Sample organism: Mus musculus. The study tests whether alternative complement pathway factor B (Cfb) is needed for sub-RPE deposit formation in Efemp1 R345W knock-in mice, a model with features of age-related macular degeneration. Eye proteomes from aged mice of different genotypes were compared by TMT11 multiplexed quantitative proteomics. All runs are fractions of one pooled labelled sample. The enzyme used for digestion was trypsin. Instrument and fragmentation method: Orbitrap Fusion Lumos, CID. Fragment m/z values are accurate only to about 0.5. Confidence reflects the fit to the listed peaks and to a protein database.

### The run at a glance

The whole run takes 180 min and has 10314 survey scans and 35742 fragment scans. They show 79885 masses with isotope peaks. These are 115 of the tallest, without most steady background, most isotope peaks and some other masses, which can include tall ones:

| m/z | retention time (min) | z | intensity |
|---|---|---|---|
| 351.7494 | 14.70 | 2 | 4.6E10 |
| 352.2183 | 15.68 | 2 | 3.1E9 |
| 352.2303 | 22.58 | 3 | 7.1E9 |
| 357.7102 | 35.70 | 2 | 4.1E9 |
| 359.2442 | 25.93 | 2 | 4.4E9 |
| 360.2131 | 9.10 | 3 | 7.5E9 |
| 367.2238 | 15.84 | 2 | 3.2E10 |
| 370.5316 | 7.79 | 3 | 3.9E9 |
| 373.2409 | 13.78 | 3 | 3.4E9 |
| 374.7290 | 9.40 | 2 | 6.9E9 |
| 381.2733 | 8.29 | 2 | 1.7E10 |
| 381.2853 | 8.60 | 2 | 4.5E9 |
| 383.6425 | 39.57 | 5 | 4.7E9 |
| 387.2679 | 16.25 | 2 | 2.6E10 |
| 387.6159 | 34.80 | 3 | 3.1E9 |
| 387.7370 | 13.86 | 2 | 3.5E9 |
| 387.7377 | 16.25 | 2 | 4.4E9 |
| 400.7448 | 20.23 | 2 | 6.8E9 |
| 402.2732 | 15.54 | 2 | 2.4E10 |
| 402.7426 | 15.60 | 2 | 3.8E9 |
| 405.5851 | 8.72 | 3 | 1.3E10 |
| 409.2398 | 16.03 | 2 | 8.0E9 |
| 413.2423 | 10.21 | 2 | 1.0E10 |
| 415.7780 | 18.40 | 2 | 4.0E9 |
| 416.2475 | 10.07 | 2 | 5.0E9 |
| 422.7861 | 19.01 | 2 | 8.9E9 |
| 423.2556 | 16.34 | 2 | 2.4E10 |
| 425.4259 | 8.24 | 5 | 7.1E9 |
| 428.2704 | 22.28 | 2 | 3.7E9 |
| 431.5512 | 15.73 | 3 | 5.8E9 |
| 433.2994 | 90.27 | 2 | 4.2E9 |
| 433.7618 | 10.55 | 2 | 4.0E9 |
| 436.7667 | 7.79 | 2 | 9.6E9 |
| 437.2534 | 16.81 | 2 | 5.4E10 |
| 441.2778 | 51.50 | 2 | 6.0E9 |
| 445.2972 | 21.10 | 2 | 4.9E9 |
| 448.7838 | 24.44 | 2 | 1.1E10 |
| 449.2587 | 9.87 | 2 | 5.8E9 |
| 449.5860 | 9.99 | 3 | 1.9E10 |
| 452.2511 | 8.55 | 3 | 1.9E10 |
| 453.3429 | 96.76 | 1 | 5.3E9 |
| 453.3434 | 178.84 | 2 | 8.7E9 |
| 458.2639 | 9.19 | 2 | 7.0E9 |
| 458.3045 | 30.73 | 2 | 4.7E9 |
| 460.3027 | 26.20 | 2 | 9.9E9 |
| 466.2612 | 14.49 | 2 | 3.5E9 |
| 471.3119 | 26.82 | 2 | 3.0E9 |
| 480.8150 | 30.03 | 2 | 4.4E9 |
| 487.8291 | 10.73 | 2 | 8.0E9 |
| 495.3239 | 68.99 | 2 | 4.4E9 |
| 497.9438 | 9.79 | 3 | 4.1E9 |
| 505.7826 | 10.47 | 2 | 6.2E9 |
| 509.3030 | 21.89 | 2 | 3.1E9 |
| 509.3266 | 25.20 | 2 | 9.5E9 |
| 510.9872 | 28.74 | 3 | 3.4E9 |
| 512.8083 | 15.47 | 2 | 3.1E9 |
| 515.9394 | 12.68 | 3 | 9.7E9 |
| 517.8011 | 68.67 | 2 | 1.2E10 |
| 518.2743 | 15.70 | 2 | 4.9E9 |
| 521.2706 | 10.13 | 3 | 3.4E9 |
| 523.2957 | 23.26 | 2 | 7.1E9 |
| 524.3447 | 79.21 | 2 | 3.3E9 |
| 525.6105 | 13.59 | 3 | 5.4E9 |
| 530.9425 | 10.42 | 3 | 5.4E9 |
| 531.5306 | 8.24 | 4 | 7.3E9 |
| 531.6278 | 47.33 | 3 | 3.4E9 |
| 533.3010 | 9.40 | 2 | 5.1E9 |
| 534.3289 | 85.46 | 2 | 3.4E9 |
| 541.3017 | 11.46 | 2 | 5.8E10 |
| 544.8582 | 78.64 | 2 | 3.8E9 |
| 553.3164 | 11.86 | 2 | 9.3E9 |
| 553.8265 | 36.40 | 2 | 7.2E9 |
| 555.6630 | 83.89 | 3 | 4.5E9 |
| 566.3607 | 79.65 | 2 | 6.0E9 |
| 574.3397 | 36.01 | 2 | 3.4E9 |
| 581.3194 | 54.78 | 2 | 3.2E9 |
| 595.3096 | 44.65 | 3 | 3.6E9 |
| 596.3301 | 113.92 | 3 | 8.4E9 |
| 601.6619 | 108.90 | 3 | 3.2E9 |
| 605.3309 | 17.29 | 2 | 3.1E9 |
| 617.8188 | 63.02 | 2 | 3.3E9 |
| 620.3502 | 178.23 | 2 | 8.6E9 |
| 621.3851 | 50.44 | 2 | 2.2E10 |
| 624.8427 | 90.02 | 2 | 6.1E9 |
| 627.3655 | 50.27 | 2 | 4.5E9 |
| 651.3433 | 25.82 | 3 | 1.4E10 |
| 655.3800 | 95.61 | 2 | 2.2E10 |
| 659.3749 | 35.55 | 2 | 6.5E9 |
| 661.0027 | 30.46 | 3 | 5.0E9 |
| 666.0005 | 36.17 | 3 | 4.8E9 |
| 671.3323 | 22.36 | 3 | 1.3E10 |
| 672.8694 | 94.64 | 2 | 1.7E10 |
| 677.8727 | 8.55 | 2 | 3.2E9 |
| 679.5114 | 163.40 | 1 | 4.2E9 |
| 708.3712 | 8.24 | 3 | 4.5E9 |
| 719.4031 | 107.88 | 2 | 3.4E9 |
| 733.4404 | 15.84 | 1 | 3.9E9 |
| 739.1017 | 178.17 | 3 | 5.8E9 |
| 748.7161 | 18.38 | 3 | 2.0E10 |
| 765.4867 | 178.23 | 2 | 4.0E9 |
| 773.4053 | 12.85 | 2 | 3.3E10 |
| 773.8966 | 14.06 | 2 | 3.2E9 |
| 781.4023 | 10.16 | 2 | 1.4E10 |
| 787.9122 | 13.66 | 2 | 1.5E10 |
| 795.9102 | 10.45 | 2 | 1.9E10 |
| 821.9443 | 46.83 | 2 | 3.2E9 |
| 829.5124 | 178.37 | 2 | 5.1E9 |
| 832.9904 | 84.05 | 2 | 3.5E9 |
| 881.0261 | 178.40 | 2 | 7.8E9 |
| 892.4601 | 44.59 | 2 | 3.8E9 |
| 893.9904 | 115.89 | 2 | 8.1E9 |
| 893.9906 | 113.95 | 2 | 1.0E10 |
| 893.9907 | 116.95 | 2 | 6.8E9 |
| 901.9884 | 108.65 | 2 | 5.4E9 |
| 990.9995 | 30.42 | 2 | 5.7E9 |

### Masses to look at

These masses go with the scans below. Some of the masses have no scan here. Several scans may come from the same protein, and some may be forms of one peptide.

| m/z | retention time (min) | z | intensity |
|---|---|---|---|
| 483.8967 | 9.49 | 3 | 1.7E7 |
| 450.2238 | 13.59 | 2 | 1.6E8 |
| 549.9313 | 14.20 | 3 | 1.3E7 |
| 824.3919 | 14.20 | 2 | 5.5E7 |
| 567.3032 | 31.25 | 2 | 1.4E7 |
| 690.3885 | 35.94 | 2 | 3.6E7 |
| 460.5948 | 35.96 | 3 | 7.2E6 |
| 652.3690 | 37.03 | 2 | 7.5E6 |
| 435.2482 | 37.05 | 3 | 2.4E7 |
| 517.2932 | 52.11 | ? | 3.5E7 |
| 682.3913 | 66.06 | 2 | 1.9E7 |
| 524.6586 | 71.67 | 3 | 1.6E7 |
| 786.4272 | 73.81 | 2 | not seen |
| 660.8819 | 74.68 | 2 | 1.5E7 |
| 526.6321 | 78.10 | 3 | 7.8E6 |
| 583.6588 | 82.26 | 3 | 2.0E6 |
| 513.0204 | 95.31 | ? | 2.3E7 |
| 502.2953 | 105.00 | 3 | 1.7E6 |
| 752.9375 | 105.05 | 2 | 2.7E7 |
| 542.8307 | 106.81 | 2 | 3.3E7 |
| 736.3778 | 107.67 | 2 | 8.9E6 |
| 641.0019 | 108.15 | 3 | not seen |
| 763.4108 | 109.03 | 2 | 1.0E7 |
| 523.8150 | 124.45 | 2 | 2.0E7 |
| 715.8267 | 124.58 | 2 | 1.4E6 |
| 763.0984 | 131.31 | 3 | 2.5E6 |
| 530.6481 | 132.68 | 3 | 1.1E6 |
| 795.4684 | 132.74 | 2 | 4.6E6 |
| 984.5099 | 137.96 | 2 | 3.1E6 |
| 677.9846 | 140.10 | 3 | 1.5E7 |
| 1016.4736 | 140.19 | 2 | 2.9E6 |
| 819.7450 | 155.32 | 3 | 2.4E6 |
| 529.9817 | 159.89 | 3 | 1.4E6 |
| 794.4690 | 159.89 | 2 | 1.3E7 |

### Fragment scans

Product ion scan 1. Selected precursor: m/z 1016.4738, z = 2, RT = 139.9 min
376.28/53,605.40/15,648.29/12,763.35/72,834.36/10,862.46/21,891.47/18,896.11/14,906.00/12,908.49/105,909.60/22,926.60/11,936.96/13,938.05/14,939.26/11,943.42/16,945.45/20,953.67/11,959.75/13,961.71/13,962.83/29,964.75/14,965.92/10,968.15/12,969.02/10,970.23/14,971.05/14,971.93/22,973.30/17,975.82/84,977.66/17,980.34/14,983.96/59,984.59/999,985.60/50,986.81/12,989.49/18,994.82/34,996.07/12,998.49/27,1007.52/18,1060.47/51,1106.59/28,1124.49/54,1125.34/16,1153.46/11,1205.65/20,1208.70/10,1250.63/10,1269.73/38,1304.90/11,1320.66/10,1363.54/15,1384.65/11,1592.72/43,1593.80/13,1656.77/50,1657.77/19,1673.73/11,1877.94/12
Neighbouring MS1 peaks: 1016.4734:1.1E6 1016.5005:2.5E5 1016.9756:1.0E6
Proposed peptides:
1. [TMT6plex]-EC[Carbamidomethyl]EDVM[Oxidation]DW[Trp->Kynurenin]INDK[TMT6plex] (85%)
Fragment assignments: y1 at 376.28, y3 at 605.40, b4 at 763.35, b5 at 862.46, y5 at 908.49, y5 M+1 at 909.60, b7-H2O at 1106.59, b7 at 1124.49, b7 M+1 at 1125.34, y8 at 1269.73

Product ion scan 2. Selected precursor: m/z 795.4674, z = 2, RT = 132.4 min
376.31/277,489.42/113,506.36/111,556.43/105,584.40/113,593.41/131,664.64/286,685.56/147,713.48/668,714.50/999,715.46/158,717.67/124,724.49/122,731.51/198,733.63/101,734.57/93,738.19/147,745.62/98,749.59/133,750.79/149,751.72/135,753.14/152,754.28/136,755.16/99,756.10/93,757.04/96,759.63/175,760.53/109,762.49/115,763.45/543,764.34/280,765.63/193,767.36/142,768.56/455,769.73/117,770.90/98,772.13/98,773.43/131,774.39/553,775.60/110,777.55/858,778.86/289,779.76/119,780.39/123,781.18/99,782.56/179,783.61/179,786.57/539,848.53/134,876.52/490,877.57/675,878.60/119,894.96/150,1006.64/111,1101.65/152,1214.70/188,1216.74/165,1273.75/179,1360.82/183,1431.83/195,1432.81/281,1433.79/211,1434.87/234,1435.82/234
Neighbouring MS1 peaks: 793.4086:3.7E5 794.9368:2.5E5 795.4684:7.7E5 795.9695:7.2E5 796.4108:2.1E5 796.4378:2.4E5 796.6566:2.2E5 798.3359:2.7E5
Proposed peptides:
1. [TMT6plex]-SGPLEYPQLK[TMT6plex] (99%)
Fragment assignments: y1 at 376.31, y2 at 489.42, a4 at 556.43, b4 at 584.40, b5 at 713.48, y4 at 714.50, y4 M+1 at 715.46, prec-H2O++ at 786.57, a6 at 848.53, b6 at 876.52, y5 at 877.57, y5 M+1 at 878.60, y6 at 1006.64, b8 at 1101.65, b9 at 1214.70, y8 at 1216.74, y9 at 1273.75

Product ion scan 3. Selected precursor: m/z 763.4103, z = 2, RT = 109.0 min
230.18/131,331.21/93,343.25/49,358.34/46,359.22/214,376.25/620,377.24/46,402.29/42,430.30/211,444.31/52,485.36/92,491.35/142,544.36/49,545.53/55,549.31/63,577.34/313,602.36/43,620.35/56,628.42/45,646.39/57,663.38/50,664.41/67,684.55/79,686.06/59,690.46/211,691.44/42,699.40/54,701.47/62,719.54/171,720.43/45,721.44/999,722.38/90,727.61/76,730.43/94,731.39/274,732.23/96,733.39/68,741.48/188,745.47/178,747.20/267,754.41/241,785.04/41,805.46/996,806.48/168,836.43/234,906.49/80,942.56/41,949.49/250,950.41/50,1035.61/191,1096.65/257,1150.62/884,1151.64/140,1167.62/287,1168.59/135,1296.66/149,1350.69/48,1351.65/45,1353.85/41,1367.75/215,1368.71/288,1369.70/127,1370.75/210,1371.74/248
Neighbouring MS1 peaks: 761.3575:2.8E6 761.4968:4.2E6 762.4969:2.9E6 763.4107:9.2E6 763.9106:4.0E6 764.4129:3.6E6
Proposed peptides:
1. [TMT6plex]-EAFLN[Deamidated]TEDK[TMT6plex] (99%)
Fragment assignments: a1 at 331.21, y1-H2O at 358.34, b1 at 359.22, y1 at 376.25, y1 M+1 at 377.24, a2 at 402.29, b2 at 430.30, y2 at 491.35, a3 at 549.31, b3 at 577.34, y3-H2O at 602.36, y3 at 620.35, b4 at 690.46, b4 M+1 at 691.44, y4 at 721.44, y4 M+1 at 722.38, prec-H2O++ at 754.41, b5 at 805.46, b5 M+1 at 806.48, y5 at 836.43, b6 at 906.49, y6 at 949.49, y6 M+1 at 950.41, b7 at 1035.61, y7 at 1096.65, b8 at 1150.62, b8 M+1 at 1151.64, y8 at 1167.62, y8 M+1 at 1168.59

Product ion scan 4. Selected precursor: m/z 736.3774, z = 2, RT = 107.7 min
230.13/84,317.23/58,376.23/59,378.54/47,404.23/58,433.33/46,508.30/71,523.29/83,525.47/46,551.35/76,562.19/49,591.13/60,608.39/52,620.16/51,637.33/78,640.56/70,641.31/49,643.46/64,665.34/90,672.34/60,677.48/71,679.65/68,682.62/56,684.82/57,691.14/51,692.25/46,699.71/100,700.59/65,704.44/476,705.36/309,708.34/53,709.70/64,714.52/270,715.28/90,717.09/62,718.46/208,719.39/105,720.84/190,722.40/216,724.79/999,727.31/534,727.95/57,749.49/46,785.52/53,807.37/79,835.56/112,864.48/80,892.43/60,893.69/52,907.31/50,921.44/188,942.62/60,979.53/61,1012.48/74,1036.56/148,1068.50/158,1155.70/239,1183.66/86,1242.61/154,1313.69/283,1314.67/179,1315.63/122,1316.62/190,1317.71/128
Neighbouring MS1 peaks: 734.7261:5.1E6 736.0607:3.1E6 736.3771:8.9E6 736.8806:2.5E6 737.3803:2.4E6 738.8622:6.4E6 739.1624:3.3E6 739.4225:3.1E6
Proposed peptides:
1. [TMT6plex]-SSFGGGLGSGFGGR (99%)
Fragment assignments: b1 at 317.23, a2 at 376.23, b2 at 404.23, a3 at 523.29, b3 at 551.35, b4 at 608.39, b5 at 665.34, b6-H2O at 704.44, b6 at 722.40, prec-H2O++ at 727.31, y9 at 807.37, b7 at 835.56, y10 at 864.48, b8 at 892.43, y11 at 921.44, b9 at 979.53, b10 at 1036.56, y12 at 1068.50, y13 at 1155.70, b11 at 1183.66

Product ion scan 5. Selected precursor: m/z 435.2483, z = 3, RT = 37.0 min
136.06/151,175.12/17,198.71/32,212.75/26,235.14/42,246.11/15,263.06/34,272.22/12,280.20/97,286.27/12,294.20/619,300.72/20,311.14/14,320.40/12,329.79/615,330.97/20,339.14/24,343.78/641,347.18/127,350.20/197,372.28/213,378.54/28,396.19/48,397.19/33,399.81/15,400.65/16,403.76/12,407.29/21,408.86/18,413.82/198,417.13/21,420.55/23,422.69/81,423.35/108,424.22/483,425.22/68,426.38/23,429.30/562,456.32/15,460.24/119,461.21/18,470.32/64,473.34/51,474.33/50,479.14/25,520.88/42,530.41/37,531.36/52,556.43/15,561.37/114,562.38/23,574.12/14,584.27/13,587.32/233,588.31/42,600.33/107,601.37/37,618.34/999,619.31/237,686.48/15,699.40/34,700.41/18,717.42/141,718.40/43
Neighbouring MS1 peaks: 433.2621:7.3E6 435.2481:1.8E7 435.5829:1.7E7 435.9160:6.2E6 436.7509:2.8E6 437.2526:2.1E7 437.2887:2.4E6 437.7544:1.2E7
Proposed peptides:
1. [TMT6plex]-GHYVGTLTAR (99%)
Fragment assignments: Y immonium at 136.06, b2++ at 212.75, b3++ at 294.20, b4++ at 343.78, y3 at 347.18, y7-H2O++ at 350.20, b5++ at 372.28, a2 at 396.19, b6-H2O++ at 413.82, b6++ at 422.69, b2 at 424.22, b2 M+1 at 425.22, prec-H2O+++ at 429.30, y4 at 460.24, y4 M+1 at 461.21, y5 at 561.37, y5 M+1 at 562.38, b3 at 587.32, b3 M+1 at 588.31, y6-H2O at 600.33, y6-H2O M+1 at 601.37, y6 at 618.34, y6 M+1 at 619.31, y7-H2O at 699.40, y7-H2O M+1 at 700.41, y7 at 717.42, y7 M+1 at 718.40

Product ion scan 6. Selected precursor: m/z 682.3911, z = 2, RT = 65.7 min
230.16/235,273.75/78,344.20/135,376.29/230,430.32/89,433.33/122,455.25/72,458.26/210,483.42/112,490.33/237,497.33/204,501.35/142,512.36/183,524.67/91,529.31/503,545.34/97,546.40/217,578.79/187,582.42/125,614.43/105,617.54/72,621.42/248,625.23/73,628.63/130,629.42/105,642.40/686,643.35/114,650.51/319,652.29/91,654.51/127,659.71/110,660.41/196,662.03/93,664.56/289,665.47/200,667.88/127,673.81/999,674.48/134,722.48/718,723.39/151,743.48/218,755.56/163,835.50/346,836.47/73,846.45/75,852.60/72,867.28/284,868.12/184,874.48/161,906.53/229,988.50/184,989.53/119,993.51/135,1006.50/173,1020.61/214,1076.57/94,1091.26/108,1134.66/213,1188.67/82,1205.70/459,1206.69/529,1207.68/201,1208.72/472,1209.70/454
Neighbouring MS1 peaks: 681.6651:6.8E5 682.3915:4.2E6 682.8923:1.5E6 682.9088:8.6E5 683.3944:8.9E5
Proposed peptides:
1. [TMT6plex]-NNAITMNK[TMT6plex] (99%)
Fragment assignments: b1 at 344.20, y1 at 376.29, a2 at 430.32, b2 at 458.26, y2 at 490.33, a3 at 501.35, b3-NH3 at 512.36, b3 at 529.31, a4 at 614.43, y3 at 621.42, b4-NH3 at 625.23, b4 at 642.40, b4 M+1 at 643.35, prec-H2O++ at 673.81, y4 at 722.48, y4 M+1 at 723.39, b5 at 743.48, y5 at 835.50, y5 M+1 at 836.47, a6 at 846.45, b6 at 874.48, y6 at 906.53, b7 at 988.50, b7 M+1 at 989.53, y7 at 1020.61

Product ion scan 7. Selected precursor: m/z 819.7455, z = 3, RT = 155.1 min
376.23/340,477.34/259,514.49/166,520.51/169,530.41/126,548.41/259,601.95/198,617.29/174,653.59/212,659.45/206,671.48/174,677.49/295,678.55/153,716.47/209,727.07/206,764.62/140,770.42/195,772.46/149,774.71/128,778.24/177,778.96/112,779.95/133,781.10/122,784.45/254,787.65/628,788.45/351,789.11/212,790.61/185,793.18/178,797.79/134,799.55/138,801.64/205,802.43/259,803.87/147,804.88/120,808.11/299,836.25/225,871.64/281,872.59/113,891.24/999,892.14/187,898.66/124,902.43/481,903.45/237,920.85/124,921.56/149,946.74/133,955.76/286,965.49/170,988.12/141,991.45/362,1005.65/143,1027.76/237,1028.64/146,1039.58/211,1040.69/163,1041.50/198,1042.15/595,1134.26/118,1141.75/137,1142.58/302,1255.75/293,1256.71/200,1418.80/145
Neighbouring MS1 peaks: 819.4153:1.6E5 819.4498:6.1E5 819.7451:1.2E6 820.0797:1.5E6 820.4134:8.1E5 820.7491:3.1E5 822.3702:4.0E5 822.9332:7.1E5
Proposed peptides:
1. [TMT6plex]-SC[Carbamidomethyl]MVEESGTLESQLEATK[TMT6plex] (99%)
Fragment assignments: y1 at 376.23, y2 or b2 at 477.34, y3-H2O at 530.41, y3 at 548.41, y4-H2O at 659.45, y4 at 677.49, y4 M+1 at 678.55, b11++ at 727.07, b12++ at 770.42, y5-H2O at 772.46, y5 at 790.61, b5 at 836.25, b14++ at 891.24, b15++ at 955.76, b6 at 965.49, y16++ or b16++ at 991.45, y7 at 1005.65, b17++ at 1041.50

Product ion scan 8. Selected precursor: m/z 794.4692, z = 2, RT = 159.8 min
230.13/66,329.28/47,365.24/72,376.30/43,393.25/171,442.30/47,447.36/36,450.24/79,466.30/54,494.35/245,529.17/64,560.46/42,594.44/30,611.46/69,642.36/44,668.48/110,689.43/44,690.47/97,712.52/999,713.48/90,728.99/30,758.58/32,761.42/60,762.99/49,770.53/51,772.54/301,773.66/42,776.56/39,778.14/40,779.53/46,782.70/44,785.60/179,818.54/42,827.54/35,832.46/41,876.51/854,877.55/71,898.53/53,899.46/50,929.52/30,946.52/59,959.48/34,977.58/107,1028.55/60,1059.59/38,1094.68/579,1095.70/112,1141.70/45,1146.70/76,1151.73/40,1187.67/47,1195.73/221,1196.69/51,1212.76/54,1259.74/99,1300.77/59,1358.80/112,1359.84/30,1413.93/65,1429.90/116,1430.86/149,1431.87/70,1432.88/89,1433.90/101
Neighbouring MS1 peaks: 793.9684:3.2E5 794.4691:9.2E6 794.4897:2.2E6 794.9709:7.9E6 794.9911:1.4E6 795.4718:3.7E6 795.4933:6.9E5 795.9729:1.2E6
Proposed peptides:
1. [TMT6plex]-YTPVADTPILIR (99%)
Fragment assignments: a1 at 365.24, b1 at 393.25, a2 at 466.30, b2 at 494.35, y5-NH3 at 594.44, y5 at 611.46, b4 at 690.47, y6 at 712.52, y6 M+1 at 713.48, b5 at 761.42, prec-H2O++ at 785.60, y7 at 827.54, b6 at 876.51, b6 M+1 at 877.55, y8 at 898.53, b7-H2O at 959.48, b7 at 977.58, y10 at 1094.68, y10 M+1 at 1095.70, b9 at 1187.67, y11 at 1195.73, y11 M+1 at 1196.69, b10 at 1300.77, b11 at 1413.93

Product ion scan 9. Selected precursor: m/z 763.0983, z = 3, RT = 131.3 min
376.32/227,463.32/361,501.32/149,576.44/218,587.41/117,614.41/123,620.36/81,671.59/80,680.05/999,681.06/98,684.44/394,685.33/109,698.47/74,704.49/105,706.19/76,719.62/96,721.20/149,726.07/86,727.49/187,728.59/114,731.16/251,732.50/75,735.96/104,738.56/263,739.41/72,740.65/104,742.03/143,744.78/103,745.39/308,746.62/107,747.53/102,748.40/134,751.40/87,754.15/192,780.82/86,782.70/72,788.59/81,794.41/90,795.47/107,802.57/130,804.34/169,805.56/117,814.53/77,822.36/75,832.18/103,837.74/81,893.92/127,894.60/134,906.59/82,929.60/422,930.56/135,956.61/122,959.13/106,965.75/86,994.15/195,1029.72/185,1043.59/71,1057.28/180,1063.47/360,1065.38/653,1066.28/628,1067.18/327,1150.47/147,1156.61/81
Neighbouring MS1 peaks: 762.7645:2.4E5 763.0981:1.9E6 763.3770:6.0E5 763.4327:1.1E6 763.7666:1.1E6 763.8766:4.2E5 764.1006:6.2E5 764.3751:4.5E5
Proposed peptides:
1. [TMT6plex]-AAEILSDNIYRQPPNK[TMT6plex] (99%)
Fragment assignments: y1 at 376.32, b3 at 501.32, y3 at 587.41, b4 at 614.41, y9++ at 680.05, y4 at 684.44, y4 M+1 at 685.33, b5 at 727.49, b5 M+1 at 728.59, b11++ at 738.56, y5-NH3 at 795.47, b12++ at 802.57, b6 at 814.53, y12++ at 837.74, b7 at 929.60, b7 M+1 at 930.56, b15++ at 956.61, y15++ at 994.15, b8 at 1043.59, b9 at 1156.61

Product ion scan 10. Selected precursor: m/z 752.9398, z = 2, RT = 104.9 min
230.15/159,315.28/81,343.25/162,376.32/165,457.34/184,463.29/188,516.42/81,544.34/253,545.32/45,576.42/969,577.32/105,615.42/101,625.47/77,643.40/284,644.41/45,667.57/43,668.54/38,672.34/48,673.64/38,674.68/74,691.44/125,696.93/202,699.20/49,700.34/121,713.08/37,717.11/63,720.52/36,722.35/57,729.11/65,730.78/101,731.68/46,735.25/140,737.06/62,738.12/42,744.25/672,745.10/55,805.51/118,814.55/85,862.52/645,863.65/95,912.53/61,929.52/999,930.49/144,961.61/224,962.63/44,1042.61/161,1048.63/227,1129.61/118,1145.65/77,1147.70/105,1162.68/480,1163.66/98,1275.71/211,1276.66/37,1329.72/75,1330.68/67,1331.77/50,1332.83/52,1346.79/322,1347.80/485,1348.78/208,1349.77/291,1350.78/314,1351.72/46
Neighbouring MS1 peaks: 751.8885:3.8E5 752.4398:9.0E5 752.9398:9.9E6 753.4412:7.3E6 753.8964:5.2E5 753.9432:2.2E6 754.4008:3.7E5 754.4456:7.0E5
Proposed peptides:
1. [TMT6plex]-LNSVGNDLSK[TMT6plex] (99%)
Fragment assignments: a1 at 315.28, b1 at 343.25, y1 at 376.32, b2 at 457.34, y2 at 463.29, a3 at 516.42, b3 at 544.34, b3 M+1 at 545.32, y3 at 576.42, y3 M+1 at 577.32, a4 at 615.42, b4-H2O at 625.47, b4 at 643.40, b4 M+1 at 644.41, y4 at 691.44, b5 at 700.34, prec-H2O++ at 744.25, y5 at 805.51, b6 at 814.55, y6 at 862.52, y6 M+1 at 863.65, b7-NH3 at 912.53, b7 at 929.52, b7 M+1 at 930.49, y7 at 961.61, y7 M+1 at 962.63, b8 at 1042.61, y8 at 1048.63, b9 at 1129.61, y9-NH3 at 1145.65, y9 at 1162.68, y9 M+1 at 1163.66

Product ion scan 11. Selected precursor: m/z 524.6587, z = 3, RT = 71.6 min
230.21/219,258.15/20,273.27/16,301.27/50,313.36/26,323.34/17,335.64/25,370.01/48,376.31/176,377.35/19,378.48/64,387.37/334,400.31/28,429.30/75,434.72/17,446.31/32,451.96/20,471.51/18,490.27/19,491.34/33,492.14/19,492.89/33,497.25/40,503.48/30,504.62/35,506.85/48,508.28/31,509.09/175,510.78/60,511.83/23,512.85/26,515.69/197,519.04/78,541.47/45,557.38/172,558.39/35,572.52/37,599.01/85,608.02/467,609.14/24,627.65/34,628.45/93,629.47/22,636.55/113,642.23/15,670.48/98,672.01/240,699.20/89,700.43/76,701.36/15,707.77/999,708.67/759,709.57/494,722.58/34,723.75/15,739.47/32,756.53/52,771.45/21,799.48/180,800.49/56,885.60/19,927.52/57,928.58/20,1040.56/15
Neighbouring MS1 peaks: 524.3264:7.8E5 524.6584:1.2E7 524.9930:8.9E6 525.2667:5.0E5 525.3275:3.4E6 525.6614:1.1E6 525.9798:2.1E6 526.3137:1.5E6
Proposed peptides:
1. [TMT6plex]-AQQLEQIRK[TMT6plex] (99%)
Fragment assignments: b1 at 301.27, y1 at 376.31, y1 M+1 at 377.35, y4++ at 387.37, b5++ at 400.31, b2 at 429.30, y5++ at 451.96, y6++ at 508.28, b3 at 557.38, b3 M+1 at 558.39, y7++ at 572.52, b8++ at 599.01, y3-NH3 at 628.45, y3-NH3 M+1 at 629.47, y8++ at 636.55, b4 at 670.48, y4-NH3 at 756.53, b5 at 799.48, b5 M+1 at 800.49, b6 at 927.52, b6 M+1 at 928.58

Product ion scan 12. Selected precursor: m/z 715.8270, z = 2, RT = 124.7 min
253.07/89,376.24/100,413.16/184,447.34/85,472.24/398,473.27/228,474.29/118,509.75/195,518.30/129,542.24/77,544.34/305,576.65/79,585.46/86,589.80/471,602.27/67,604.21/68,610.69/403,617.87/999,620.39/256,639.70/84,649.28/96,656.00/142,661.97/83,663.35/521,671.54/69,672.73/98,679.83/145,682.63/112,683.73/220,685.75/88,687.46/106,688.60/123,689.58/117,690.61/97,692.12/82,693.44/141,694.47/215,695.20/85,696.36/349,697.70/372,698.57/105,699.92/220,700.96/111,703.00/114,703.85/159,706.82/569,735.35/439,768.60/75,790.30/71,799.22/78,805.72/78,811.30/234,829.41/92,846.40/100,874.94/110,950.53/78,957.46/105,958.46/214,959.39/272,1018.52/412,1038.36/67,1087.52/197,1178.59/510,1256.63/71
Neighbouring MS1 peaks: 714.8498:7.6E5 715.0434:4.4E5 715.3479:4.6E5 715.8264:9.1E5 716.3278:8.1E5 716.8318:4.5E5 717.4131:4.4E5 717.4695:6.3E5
Proposed peptides:
1. [TMT6plex]-YQVDPDAC[Carbamidomethyl]FS (99%)
Fragment assignments: y2 at 253.07, y3 at 413.16, b3-H2O at 602.27, b3 at 620.39, y6 at 696.36, prec-H2O++ at 706.82, b4 at 735.35, y7 at 811.30, b7 at 1018.52, y9 at 1038.36, b8 at 1178.59

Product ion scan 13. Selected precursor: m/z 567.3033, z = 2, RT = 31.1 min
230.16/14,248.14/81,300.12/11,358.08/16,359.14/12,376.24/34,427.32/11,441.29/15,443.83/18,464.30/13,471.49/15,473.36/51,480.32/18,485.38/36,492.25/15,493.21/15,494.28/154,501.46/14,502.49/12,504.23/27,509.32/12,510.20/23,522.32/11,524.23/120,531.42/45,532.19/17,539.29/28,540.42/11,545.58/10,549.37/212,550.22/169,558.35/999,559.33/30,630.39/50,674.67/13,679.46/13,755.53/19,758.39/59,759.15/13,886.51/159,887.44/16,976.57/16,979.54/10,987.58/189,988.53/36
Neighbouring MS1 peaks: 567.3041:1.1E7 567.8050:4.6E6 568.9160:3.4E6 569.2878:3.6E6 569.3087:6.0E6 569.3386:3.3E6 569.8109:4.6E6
Proposed peptides:
1. [TMT6plex]-GLTEQQTQ (99%)
Fragment assignments: y2 at 248.14, y3 at 376.24, a3 at 473.36, y4 at 504.23, prec-H2O++ at 558.35, b4 at 630.39, b5 at 758.39, b6 at 886.51, b6 M+1 at 887.44, b7 at 987.58, b7 M+1 at 988.53

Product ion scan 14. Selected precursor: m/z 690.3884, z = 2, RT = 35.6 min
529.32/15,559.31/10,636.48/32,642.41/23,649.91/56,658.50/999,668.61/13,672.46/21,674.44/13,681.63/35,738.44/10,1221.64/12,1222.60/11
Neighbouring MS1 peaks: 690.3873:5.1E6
Proposed peptides:
1. [TMT6plex]-NNAITM[Oxidation]NK[TMT6plex] (90%)
Fragment assignments: b3 at 529.32, b4 at 642.41, prec-H2O++ at 681.63

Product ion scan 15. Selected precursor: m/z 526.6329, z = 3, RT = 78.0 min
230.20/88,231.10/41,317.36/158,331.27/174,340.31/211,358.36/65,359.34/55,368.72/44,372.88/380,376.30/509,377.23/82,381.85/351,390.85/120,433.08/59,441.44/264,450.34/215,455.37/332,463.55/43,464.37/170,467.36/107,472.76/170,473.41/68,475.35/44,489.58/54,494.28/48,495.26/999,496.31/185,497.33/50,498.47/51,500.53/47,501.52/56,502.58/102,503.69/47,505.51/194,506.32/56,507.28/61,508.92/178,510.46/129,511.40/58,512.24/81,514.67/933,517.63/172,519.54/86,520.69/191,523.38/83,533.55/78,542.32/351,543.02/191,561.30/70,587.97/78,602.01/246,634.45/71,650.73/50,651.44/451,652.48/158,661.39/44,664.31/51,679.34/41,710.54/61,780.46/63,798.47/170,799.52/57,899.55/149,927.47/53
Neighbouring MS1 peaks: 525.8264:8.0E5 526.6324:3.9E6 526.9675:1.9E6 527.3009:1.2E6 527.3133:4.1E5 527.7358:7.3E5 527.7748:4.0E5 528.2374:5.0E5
Proposed peptides:
1. [TMT6plex]-QHPSTFQFK[TMT6plex] (99%)
Fragment assignments: b4-H2O++ at 331.27, b4++ at 340.31, y1 at 376.30, y1 M+1 at 377.23, b5-H2O++ at 381.85, b5++ at 390.85, y5-H2O++ at 441.44, y5++ at 450.34, b6-H2O++ at 455.37, b6++ at 464.37, a2 at 467.36, b2 at 495.26, b2 M+1 at 496.31, b7-H2O++ at 519.54, prec-H2O+++ at 520.69, y2 at 523.38, y7++ at 542.32, b8++ or y8-H2O++ at 602.01, y3-NH3 at 634.45, y3 at 651.44, y3 M+1 at 652.48, b4-H2O at 661.39, b4 at 679.34, b5 at 780.46, y4 at 798.47, y4 M+1 at 799.52, y5 at 899.55, b6 at 927.47

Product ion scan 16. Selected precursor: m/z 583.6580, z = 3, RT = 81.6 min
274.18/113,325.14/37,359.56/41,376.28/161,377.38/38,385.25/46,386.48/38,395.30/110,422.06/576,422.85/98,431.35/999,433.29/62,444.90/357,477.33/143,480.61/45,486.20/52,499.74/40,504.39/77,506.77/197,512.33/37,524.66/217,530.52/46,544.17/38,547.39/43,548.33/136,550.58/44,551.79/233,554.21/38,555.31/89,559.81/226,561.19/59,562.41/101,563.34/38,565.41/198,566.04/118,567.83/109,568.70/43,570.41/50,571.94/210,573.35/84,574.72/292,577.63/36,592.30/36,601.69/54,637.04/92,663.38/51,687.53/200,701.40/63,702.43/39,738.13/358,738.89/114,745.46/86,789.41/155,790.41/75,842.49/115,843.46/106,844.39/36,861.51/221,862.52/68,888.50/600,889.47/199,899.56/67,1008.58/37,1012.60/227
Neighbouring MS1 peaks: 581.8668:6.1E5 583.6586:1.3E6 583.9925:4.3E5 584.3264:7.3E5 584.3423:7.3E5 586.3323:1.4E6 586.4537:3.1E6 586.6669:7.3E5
Proposed peptides:
1. [TMT6plex]-GM[Oxidation]LNGAVPSEATK[TMT6plex] (99%)
Fragment assignments: y1 at 376.28, y1 M+1 at 377.38, b6++ at 395.30, y6++ at 431.35, b7++ at 444.90, y2 at 477.33, b3 at 547.39, y3 at 548.33, b11++ at 637.04, b12++ at 687.53, b5-NH3 at 701.40, b6 at 789.41, b6 M+1 at 790.41, y6 at 861.51, y6 M+1 at 862.52, b7 at 888.50, b7 M+1 at 889.47

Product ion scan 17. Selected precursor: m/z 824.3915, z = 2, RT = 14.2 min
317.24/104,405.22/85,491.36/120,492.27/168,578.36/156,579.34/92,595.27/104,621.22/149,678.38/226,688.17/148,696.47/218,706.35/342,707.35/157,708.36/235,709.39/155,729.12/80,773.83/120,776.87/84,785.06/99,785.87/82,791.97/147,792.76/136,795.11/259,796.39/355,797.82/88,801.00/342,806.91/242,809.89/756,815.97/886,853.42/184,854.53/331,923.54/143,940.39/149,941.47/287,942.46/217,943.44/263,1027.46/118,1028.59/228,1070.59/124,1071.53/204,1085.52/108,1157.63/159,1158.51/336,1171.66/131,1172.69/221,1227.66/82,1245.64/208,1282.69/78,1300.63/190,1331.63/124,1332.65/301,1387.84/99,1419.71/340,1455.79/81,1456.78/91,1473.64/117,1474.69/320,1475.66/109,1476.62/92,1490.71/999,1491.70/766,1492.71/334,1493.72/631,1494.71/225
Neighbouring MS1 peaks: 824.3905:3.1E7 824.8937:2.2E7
Proposed peptides:
1. [TMT6plex]-SSSSQFSSGSQSSR (99%)
Fragment assignments: b1 at 317.24, b3 at 491.36, b4 at 578.36, y6 at 621.22, a5 at 678.38, b5 at 706.35, b5 M+1 at 707.35, y7 at 708.36, b6 at 853.42, b7-NH3 at 923.54, b7 at 940.39, b8 at 1027.46, y10 at 1070.59, y11 at 1157.63, b10 at 1171.66, b11-NH3 at 1282.69, y13 at 1331.63, b13-H2O at 1455.79, b13-NH3 at 1456.78, b13 at 1473.64

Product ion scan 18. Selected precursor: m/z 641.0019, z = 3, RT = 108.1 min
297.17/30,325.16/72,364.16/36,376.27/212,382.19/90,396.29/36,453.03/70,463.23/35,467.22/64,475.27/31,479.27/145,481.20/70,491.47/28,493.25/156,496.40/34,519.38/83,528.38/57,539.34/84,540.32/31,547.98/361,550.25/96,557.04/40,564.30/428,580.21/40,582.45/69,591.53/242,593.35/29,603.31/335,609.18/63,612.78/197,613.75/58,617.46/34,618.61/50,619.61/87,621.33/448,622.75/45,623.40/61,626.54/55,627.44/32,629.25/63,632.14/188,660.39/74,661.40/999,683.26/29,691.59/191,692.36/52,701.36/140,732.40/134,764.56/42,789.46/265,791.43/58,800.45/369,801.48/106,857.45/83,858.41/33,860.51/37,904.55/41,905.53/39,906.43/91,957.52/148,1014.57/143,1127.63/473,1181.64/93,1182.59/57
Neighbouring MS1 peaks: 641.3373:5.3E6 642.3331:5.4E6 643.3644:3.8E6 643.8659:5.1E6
Proposed peptides:
1. [TMT6plex]-VNAYNISENM[Oxidation]YK[TMT6plex] at M+1 (50%)
Fragment assignments: y1 at 376.27, y2 at 539.34, y2 M+1 at 540.32, b4-NH3 at 660.39, b10++ at 691.59, b5 at 791.43, y4 at 800.45, y4 M+1 at 801.48, b6 at 904.55

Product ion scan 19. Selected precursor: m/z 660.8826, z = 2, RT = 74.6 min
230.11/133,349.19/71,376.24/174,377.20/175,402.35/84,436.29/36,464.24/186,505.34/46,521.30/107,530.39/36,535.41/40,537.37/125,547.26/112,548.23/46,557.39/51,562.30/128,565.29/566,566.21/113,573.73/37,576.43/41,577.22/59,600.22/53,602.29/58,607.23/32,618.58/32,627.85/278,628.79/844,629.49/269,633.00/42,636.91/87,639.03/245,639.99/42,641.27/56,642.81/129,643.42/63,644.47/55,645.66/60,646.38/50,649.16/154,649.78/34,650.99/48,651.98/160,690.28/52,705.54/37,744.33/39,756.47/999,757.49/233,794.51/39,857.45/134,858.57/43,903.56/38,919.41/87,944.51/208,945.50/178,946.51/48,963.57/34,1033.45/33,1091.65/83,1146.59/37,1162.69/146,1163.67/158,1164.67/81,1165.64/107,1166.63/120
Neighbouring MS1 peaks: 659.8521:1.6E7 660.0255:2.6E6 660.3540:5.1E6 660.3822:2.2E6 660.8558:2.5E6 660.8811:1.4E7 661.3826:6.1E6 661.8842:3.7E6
Proposed peptides:
1. [TMT6plex]-FSTPPGEK[TMT6plex] (98%)
Fragment assignments: a1 at 349.19, y1 at 376.24, b1 at 377.20, a2 at 436.29, b2 at 464.24, y2 at 505.34, a3 at 537.37, b3-H2O at 547.26, y3 at 562.30, b3 at 565.29, b3 M+1 at 566.21, y4-H2O at 641.27, prec-H2O++ at 651.98, y5 at 756.47, y5 M+1 at 757.49, y6 at 857.45, y6 M+1 at 858.57, y7 at 944.51, b7 at 945.50, b7 M+1 at 946.51

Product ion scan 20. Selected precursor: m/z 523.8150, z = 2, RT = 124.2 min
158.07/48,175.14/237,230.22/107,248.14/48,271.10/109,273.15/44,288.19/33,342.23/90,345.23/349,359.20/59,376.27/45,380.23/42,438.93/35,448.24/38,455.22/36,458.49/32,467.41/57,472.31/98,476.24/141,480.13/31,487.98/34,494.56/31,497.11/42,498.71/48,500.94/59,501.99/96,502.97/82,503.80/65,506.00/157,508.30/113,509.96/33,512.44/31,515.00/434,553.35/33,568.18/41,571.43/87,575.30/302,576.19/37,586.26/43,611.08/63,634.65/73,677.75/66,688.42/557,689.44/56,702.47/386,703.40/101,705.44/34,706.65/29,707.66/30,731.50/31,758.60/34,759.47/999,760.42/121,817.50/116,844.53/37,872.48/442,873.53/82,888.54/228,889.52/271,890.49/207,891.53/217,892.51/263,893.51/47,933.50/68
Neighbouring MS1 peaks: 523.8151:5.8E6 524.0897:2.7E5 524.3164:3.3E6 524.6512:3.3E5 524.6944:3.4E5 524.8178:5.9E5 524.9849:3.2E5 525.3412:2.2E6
Proposed peptides:
1. [TMT6plex]-DMVLALR (99%)
Fragment assignments: y1-NH3 at 158.07, y1 at 175.14, y2-NH3 at 271.10, y2 at 288.19, y3-NH3 at 342.23, b1 at 345.23, y3 at 359.20, a2 at 448.24, y4-NH3 at 455.22, y4 at 472.31, b2 at 476.24, prec-H2O++ at 515.00, y5-H2O at 553.35, y5 at 571.43, b3 at 575.30, b3 M+1 at 576.19, b4 at 688.42, b4 M+1 at 689.44, y6 at 702.47, y6 M+1 at 703.40, a5 at 731.50, b5 at 759.47, b5 M+1 at 760.42, a6 at 844.53, b6 at 872.48, b6 M+1 at 873.53

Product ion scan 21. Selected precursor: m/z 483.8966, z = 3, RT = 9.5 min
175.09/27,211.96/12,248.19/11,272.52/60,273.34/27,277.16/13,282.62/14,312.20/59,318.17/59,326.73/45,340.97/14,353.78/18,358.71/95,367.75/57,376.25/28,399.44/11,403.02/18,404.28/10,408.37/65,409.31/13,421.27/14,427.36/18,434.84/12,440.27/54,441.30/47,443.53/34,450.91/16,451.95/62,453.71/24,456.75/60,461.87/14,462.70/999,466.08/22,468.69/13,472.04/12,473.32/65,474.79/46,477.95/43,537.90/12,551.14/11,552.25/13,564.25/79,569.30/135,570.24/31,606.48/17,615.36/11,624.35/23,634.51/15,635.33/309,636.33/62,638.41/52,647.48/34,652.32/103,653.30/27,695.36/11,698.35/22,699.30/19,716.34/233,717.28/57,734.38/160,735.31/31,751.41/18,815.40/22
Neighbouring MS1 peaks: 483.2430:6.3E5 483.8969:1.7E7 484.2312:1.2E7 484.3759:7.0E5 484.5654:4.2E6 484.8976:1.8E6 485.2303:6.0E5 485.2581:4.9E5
Proposed peptides:
1. [TMT6plex]-SSC[Carbamidomethyl]AVM[Oxidation]EQHR (99%)
Fragment assignments: y1 at 175.09, y2 at 312.20, y5++ or b5-H2O++ at 358.71, b5++ at 367.75, a2 at 376.25, y6++ at 408.37, y3 at 440.27, b3 at 564.25, y4 at 569.30, y4 M+1 at 570.24, b4 at 635.33, b4 M+1 at 636.33, b9++ at 638.41, y5-H2O at 698.35, y5 at 716.34, y5 M+1 at 717.28, b5 at 734.38, b5 M+1 at 735.31, y6 at 815.40

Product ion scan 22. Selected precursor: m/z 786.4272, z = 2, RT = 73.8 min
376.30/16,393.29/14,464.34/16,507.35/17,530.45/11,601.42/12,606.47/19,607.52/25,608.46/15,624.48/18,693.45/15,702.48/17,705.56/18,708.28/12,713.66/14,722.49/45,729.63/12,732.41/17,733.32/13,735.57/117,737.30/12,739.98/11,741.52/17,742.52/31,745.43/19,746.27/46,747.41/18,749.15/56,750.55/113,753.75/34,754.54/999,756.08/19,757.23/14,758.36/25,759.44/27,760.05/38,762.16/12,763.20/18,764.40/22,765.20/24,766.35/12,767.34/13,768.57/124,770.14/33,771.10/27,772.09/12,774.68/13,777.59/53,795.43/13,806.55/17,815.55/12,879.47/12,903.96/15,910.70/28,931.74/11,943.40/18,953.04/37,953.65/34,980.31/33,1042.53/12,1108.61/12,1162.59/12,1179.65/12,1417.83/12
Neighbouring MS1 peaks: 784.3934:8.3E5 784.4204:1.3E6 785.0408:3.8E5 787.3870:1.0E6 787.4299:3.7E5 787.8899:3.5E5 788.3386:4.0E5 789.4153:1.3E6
Proposed peptides:
1. [TMT6plex]-YATQLM[Oxidation]NEK[TMT6plex] (90%)
Fragment assignments: prec-H2O++ at 777.59, b6 at 953.65

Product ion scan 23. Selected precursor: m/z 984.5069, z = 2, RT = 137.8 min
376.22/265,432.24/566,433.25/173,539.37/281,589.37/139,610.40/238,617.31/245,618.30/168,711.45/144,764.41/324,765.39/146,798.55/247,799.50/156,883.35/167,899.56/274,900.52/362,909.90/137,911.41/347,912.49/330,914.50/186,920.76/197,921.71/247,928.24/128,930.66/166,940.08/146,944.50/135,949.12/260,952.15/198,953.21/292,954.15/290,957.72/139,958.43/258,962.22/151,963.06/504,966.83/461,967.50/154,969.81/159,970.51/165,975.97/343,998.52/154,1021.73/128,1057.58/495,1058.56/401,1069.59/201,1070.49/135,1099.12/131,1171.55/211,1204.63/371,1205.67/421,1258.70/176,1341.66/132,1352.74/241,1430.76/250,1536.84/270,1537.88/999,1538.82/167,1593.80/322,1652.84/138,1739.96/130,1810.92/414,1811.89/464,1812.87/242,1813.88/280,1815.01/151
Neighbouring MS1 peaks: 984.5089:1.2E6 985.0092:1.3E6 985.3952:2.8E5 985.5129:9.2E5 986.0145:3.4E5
Proposed peptides:
1. [TMT6plex]-SDGGAFFSATSTAYK[TMT6plex] (99%)
Fragment assignments: y1 at 376.22, b2 at 432.24, b2 M+1 at 433.25, y2 at 539.37, a5 at 589.37, y3 at 610.40, b5 at 617.31, y4 at 711.45, b6 at 764.41, b6 M+1 at 765.39, y5 at 798.55, y5 M+1 at 799.50, y6 at 899.56, b7 at 911.41, y7 at 970.51, prec-H2O++ at 975.97, b8 at 998.52, y8 at 1057.58, y8 M+1 at 1058.56, b9 at 1069.59, b9 M+1 at 1070.49, y9 at 1204.63, y13 at 1536.84

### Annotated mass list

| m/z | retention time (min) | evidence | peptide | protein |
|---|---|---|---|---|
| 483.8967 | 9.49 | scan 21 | [TMT6plex]-SSC[Carbamidomethyl]AVM[Oxidation]EQHR | Itgb8 |
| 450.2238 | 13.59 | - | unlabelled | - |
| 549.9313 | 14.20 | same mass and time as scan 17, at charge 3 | [TMT6plex]-SSSSQFSSGSQSSR | Krt14 (or a close relative) |
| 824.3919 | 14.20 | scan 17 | [TMT6plex]-SSSSQFSSGSQSSR | Krt14 (or a close relative) |
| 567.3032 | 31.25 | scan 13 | [TMT6plex]-GLTEQQTQ | Neb |
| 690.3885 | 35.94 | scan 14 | [TMT6plex]-NNAITM[Oxidation]NK[TMT6plex] | Neb |
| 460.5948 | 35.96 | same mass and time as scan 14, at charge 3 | [TMT6plex]-NNAITM[Oxidation]NK[TMT6plex] | Neb |
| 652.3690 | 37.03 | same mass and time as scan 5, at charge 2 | [TMT6plex]-GHYVGTLTAR | Neb |
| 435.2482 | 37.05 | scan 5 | [TMT6plex]-GHYVGTLTAR | Neb |
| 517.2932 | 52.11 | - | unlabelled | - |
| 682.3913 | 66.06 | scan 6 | [TMT6plex]-NNAITMNK[TMT6plex] | Neb |
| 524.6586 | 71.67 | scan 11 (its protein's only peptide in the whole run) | [TMT6plex]-AQQLEQIRK[TMT6plex] | Isyna1 (rests on one peptide) |
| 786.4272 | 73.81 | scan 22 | [TMT6plex]-YATQLM[Oxidation]NEK[TMT6plex] | Neb |
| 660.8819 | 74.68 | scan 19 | [TMT6plex]-FSTPPGEK[TMT6plex] | Ttn (or a close relative) |
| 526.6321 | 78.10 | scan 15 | [TMT6plex]-QHPSTFQFK[TMT6plex] | Neb |
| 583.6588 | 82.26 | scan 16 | [TMT6plex]-GM[Oxidation]LNGAVPSEATK[TMT6plex] | Slc6a9 (or a close relative) |
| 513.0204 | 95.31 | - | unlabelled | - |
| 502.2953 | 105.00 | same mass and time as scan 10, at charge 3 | [TMT6plex]-LNSVGNDLSK[TMT6plex] | Itgb8 |
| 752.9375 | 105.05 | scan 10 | [TMT6plex]-LNSVGNDLSK[TMT6plex] | Itgb8 |
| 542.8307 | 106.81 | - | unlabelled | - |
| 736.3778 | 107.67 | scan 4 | [TMT6plex]-SSFGGGLGSGFGGR | Krt14 (or a close relative) |
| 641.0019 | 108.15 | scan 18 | [TMT6plex]-VNAYNISENM[Oxidation]YK[TMT6plex] at M+1 (uncertain) | Neb, if the peptide is right |
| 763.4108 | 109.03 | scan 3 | [TMT6plex]-EAFLN[Deamidated]TEDK[TMT6plex] | Sptan1 |
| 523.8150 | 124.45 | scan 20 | [TMT6plex]-DMVLALR | Neb |
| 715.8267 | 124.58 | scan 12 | [TMT6plex]-YQVDPDAC[Carbamidomethyl]FS | Vdac1 |
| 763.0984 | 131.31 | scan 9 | [TMT6plex]-AAEILSDNIYRQPPNK[TMT6plex] | Neb |
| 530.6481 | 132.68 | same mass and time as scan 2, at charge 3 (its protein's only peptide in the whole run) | [TMT6plex]-SGPLEYPQLK[TMT6plex] | Cd74 (rests on one peptide) |
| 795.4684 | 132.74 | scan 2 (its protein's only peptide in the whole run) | [TMT6plex]-SGPLEYPQLK[TMT6plex] | Cd74 (rests on one peptide) |
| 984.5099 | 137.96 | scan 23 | [TMT6plex]-SDGGAFFSATSTAYK[TMT6plex] | Neb |
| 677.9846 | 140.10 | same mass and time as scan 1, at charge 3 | [TMT6plex]-EC[Carbamidomethyl]EDVM[Oxidation]DW[Trp->Kynurenin]INDK[TMT6plex] | Sptan1 |
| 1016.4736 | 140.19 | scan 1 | [TMT6plex]-EC[Carbamidomethyl]EDVM[Oxidation]DW[Trp->Kynurenin]INDK[TMT6plex] | Sptan1 |
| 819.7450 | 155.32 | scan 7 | [TMT6plex]-SC[Carbamidomethyl]MVEESGTLESQLEATK[TMT6plex] | Sptan1 |
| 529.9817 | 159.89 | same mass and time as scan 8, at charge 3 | [TMT6plex]-YTPVADTPILIR | Neb |
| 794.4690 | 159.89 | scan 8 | [TMT6plex]-YTPVADTPILIR | Neb |

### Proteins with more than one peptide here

- Scans 1, 3 and 7: 3 peptides of Spectrin alpha chain, non-erythrocytic 1 (Sptan1, P16546). These scans cover residues 157-168, 1465-1473 and 2232-2249 of its 2472 residues.
- Scans 4 and 17: 2 peptides of Keratin, type I cytoskeletal 14 (Krt14, Q61781). These scans cover residues 71-84 and 438-451 of its 484 residues. 1 of the peptides could also come from a close relative.
- Scans 5, 6, 8, 9, 13, 14, 15, 20, 22 and 23: 9 peptides of Nebulin (Neb, A0A571BF58). These scans cover residues 240-247, 2201-2209, 2951-2958, 3162-3177, 4741-4750, 5966-5977, 6120-6128, 6360-6366 and 7419-7433 of its 7523 residues. Scan 18 may belong here too.
- Scans 10 and 21: 2 peptides of Integrin beta-8 (Itgb8, Q0VBD0). These scans cover residues 166-175 and 658-667 of its 767 residues.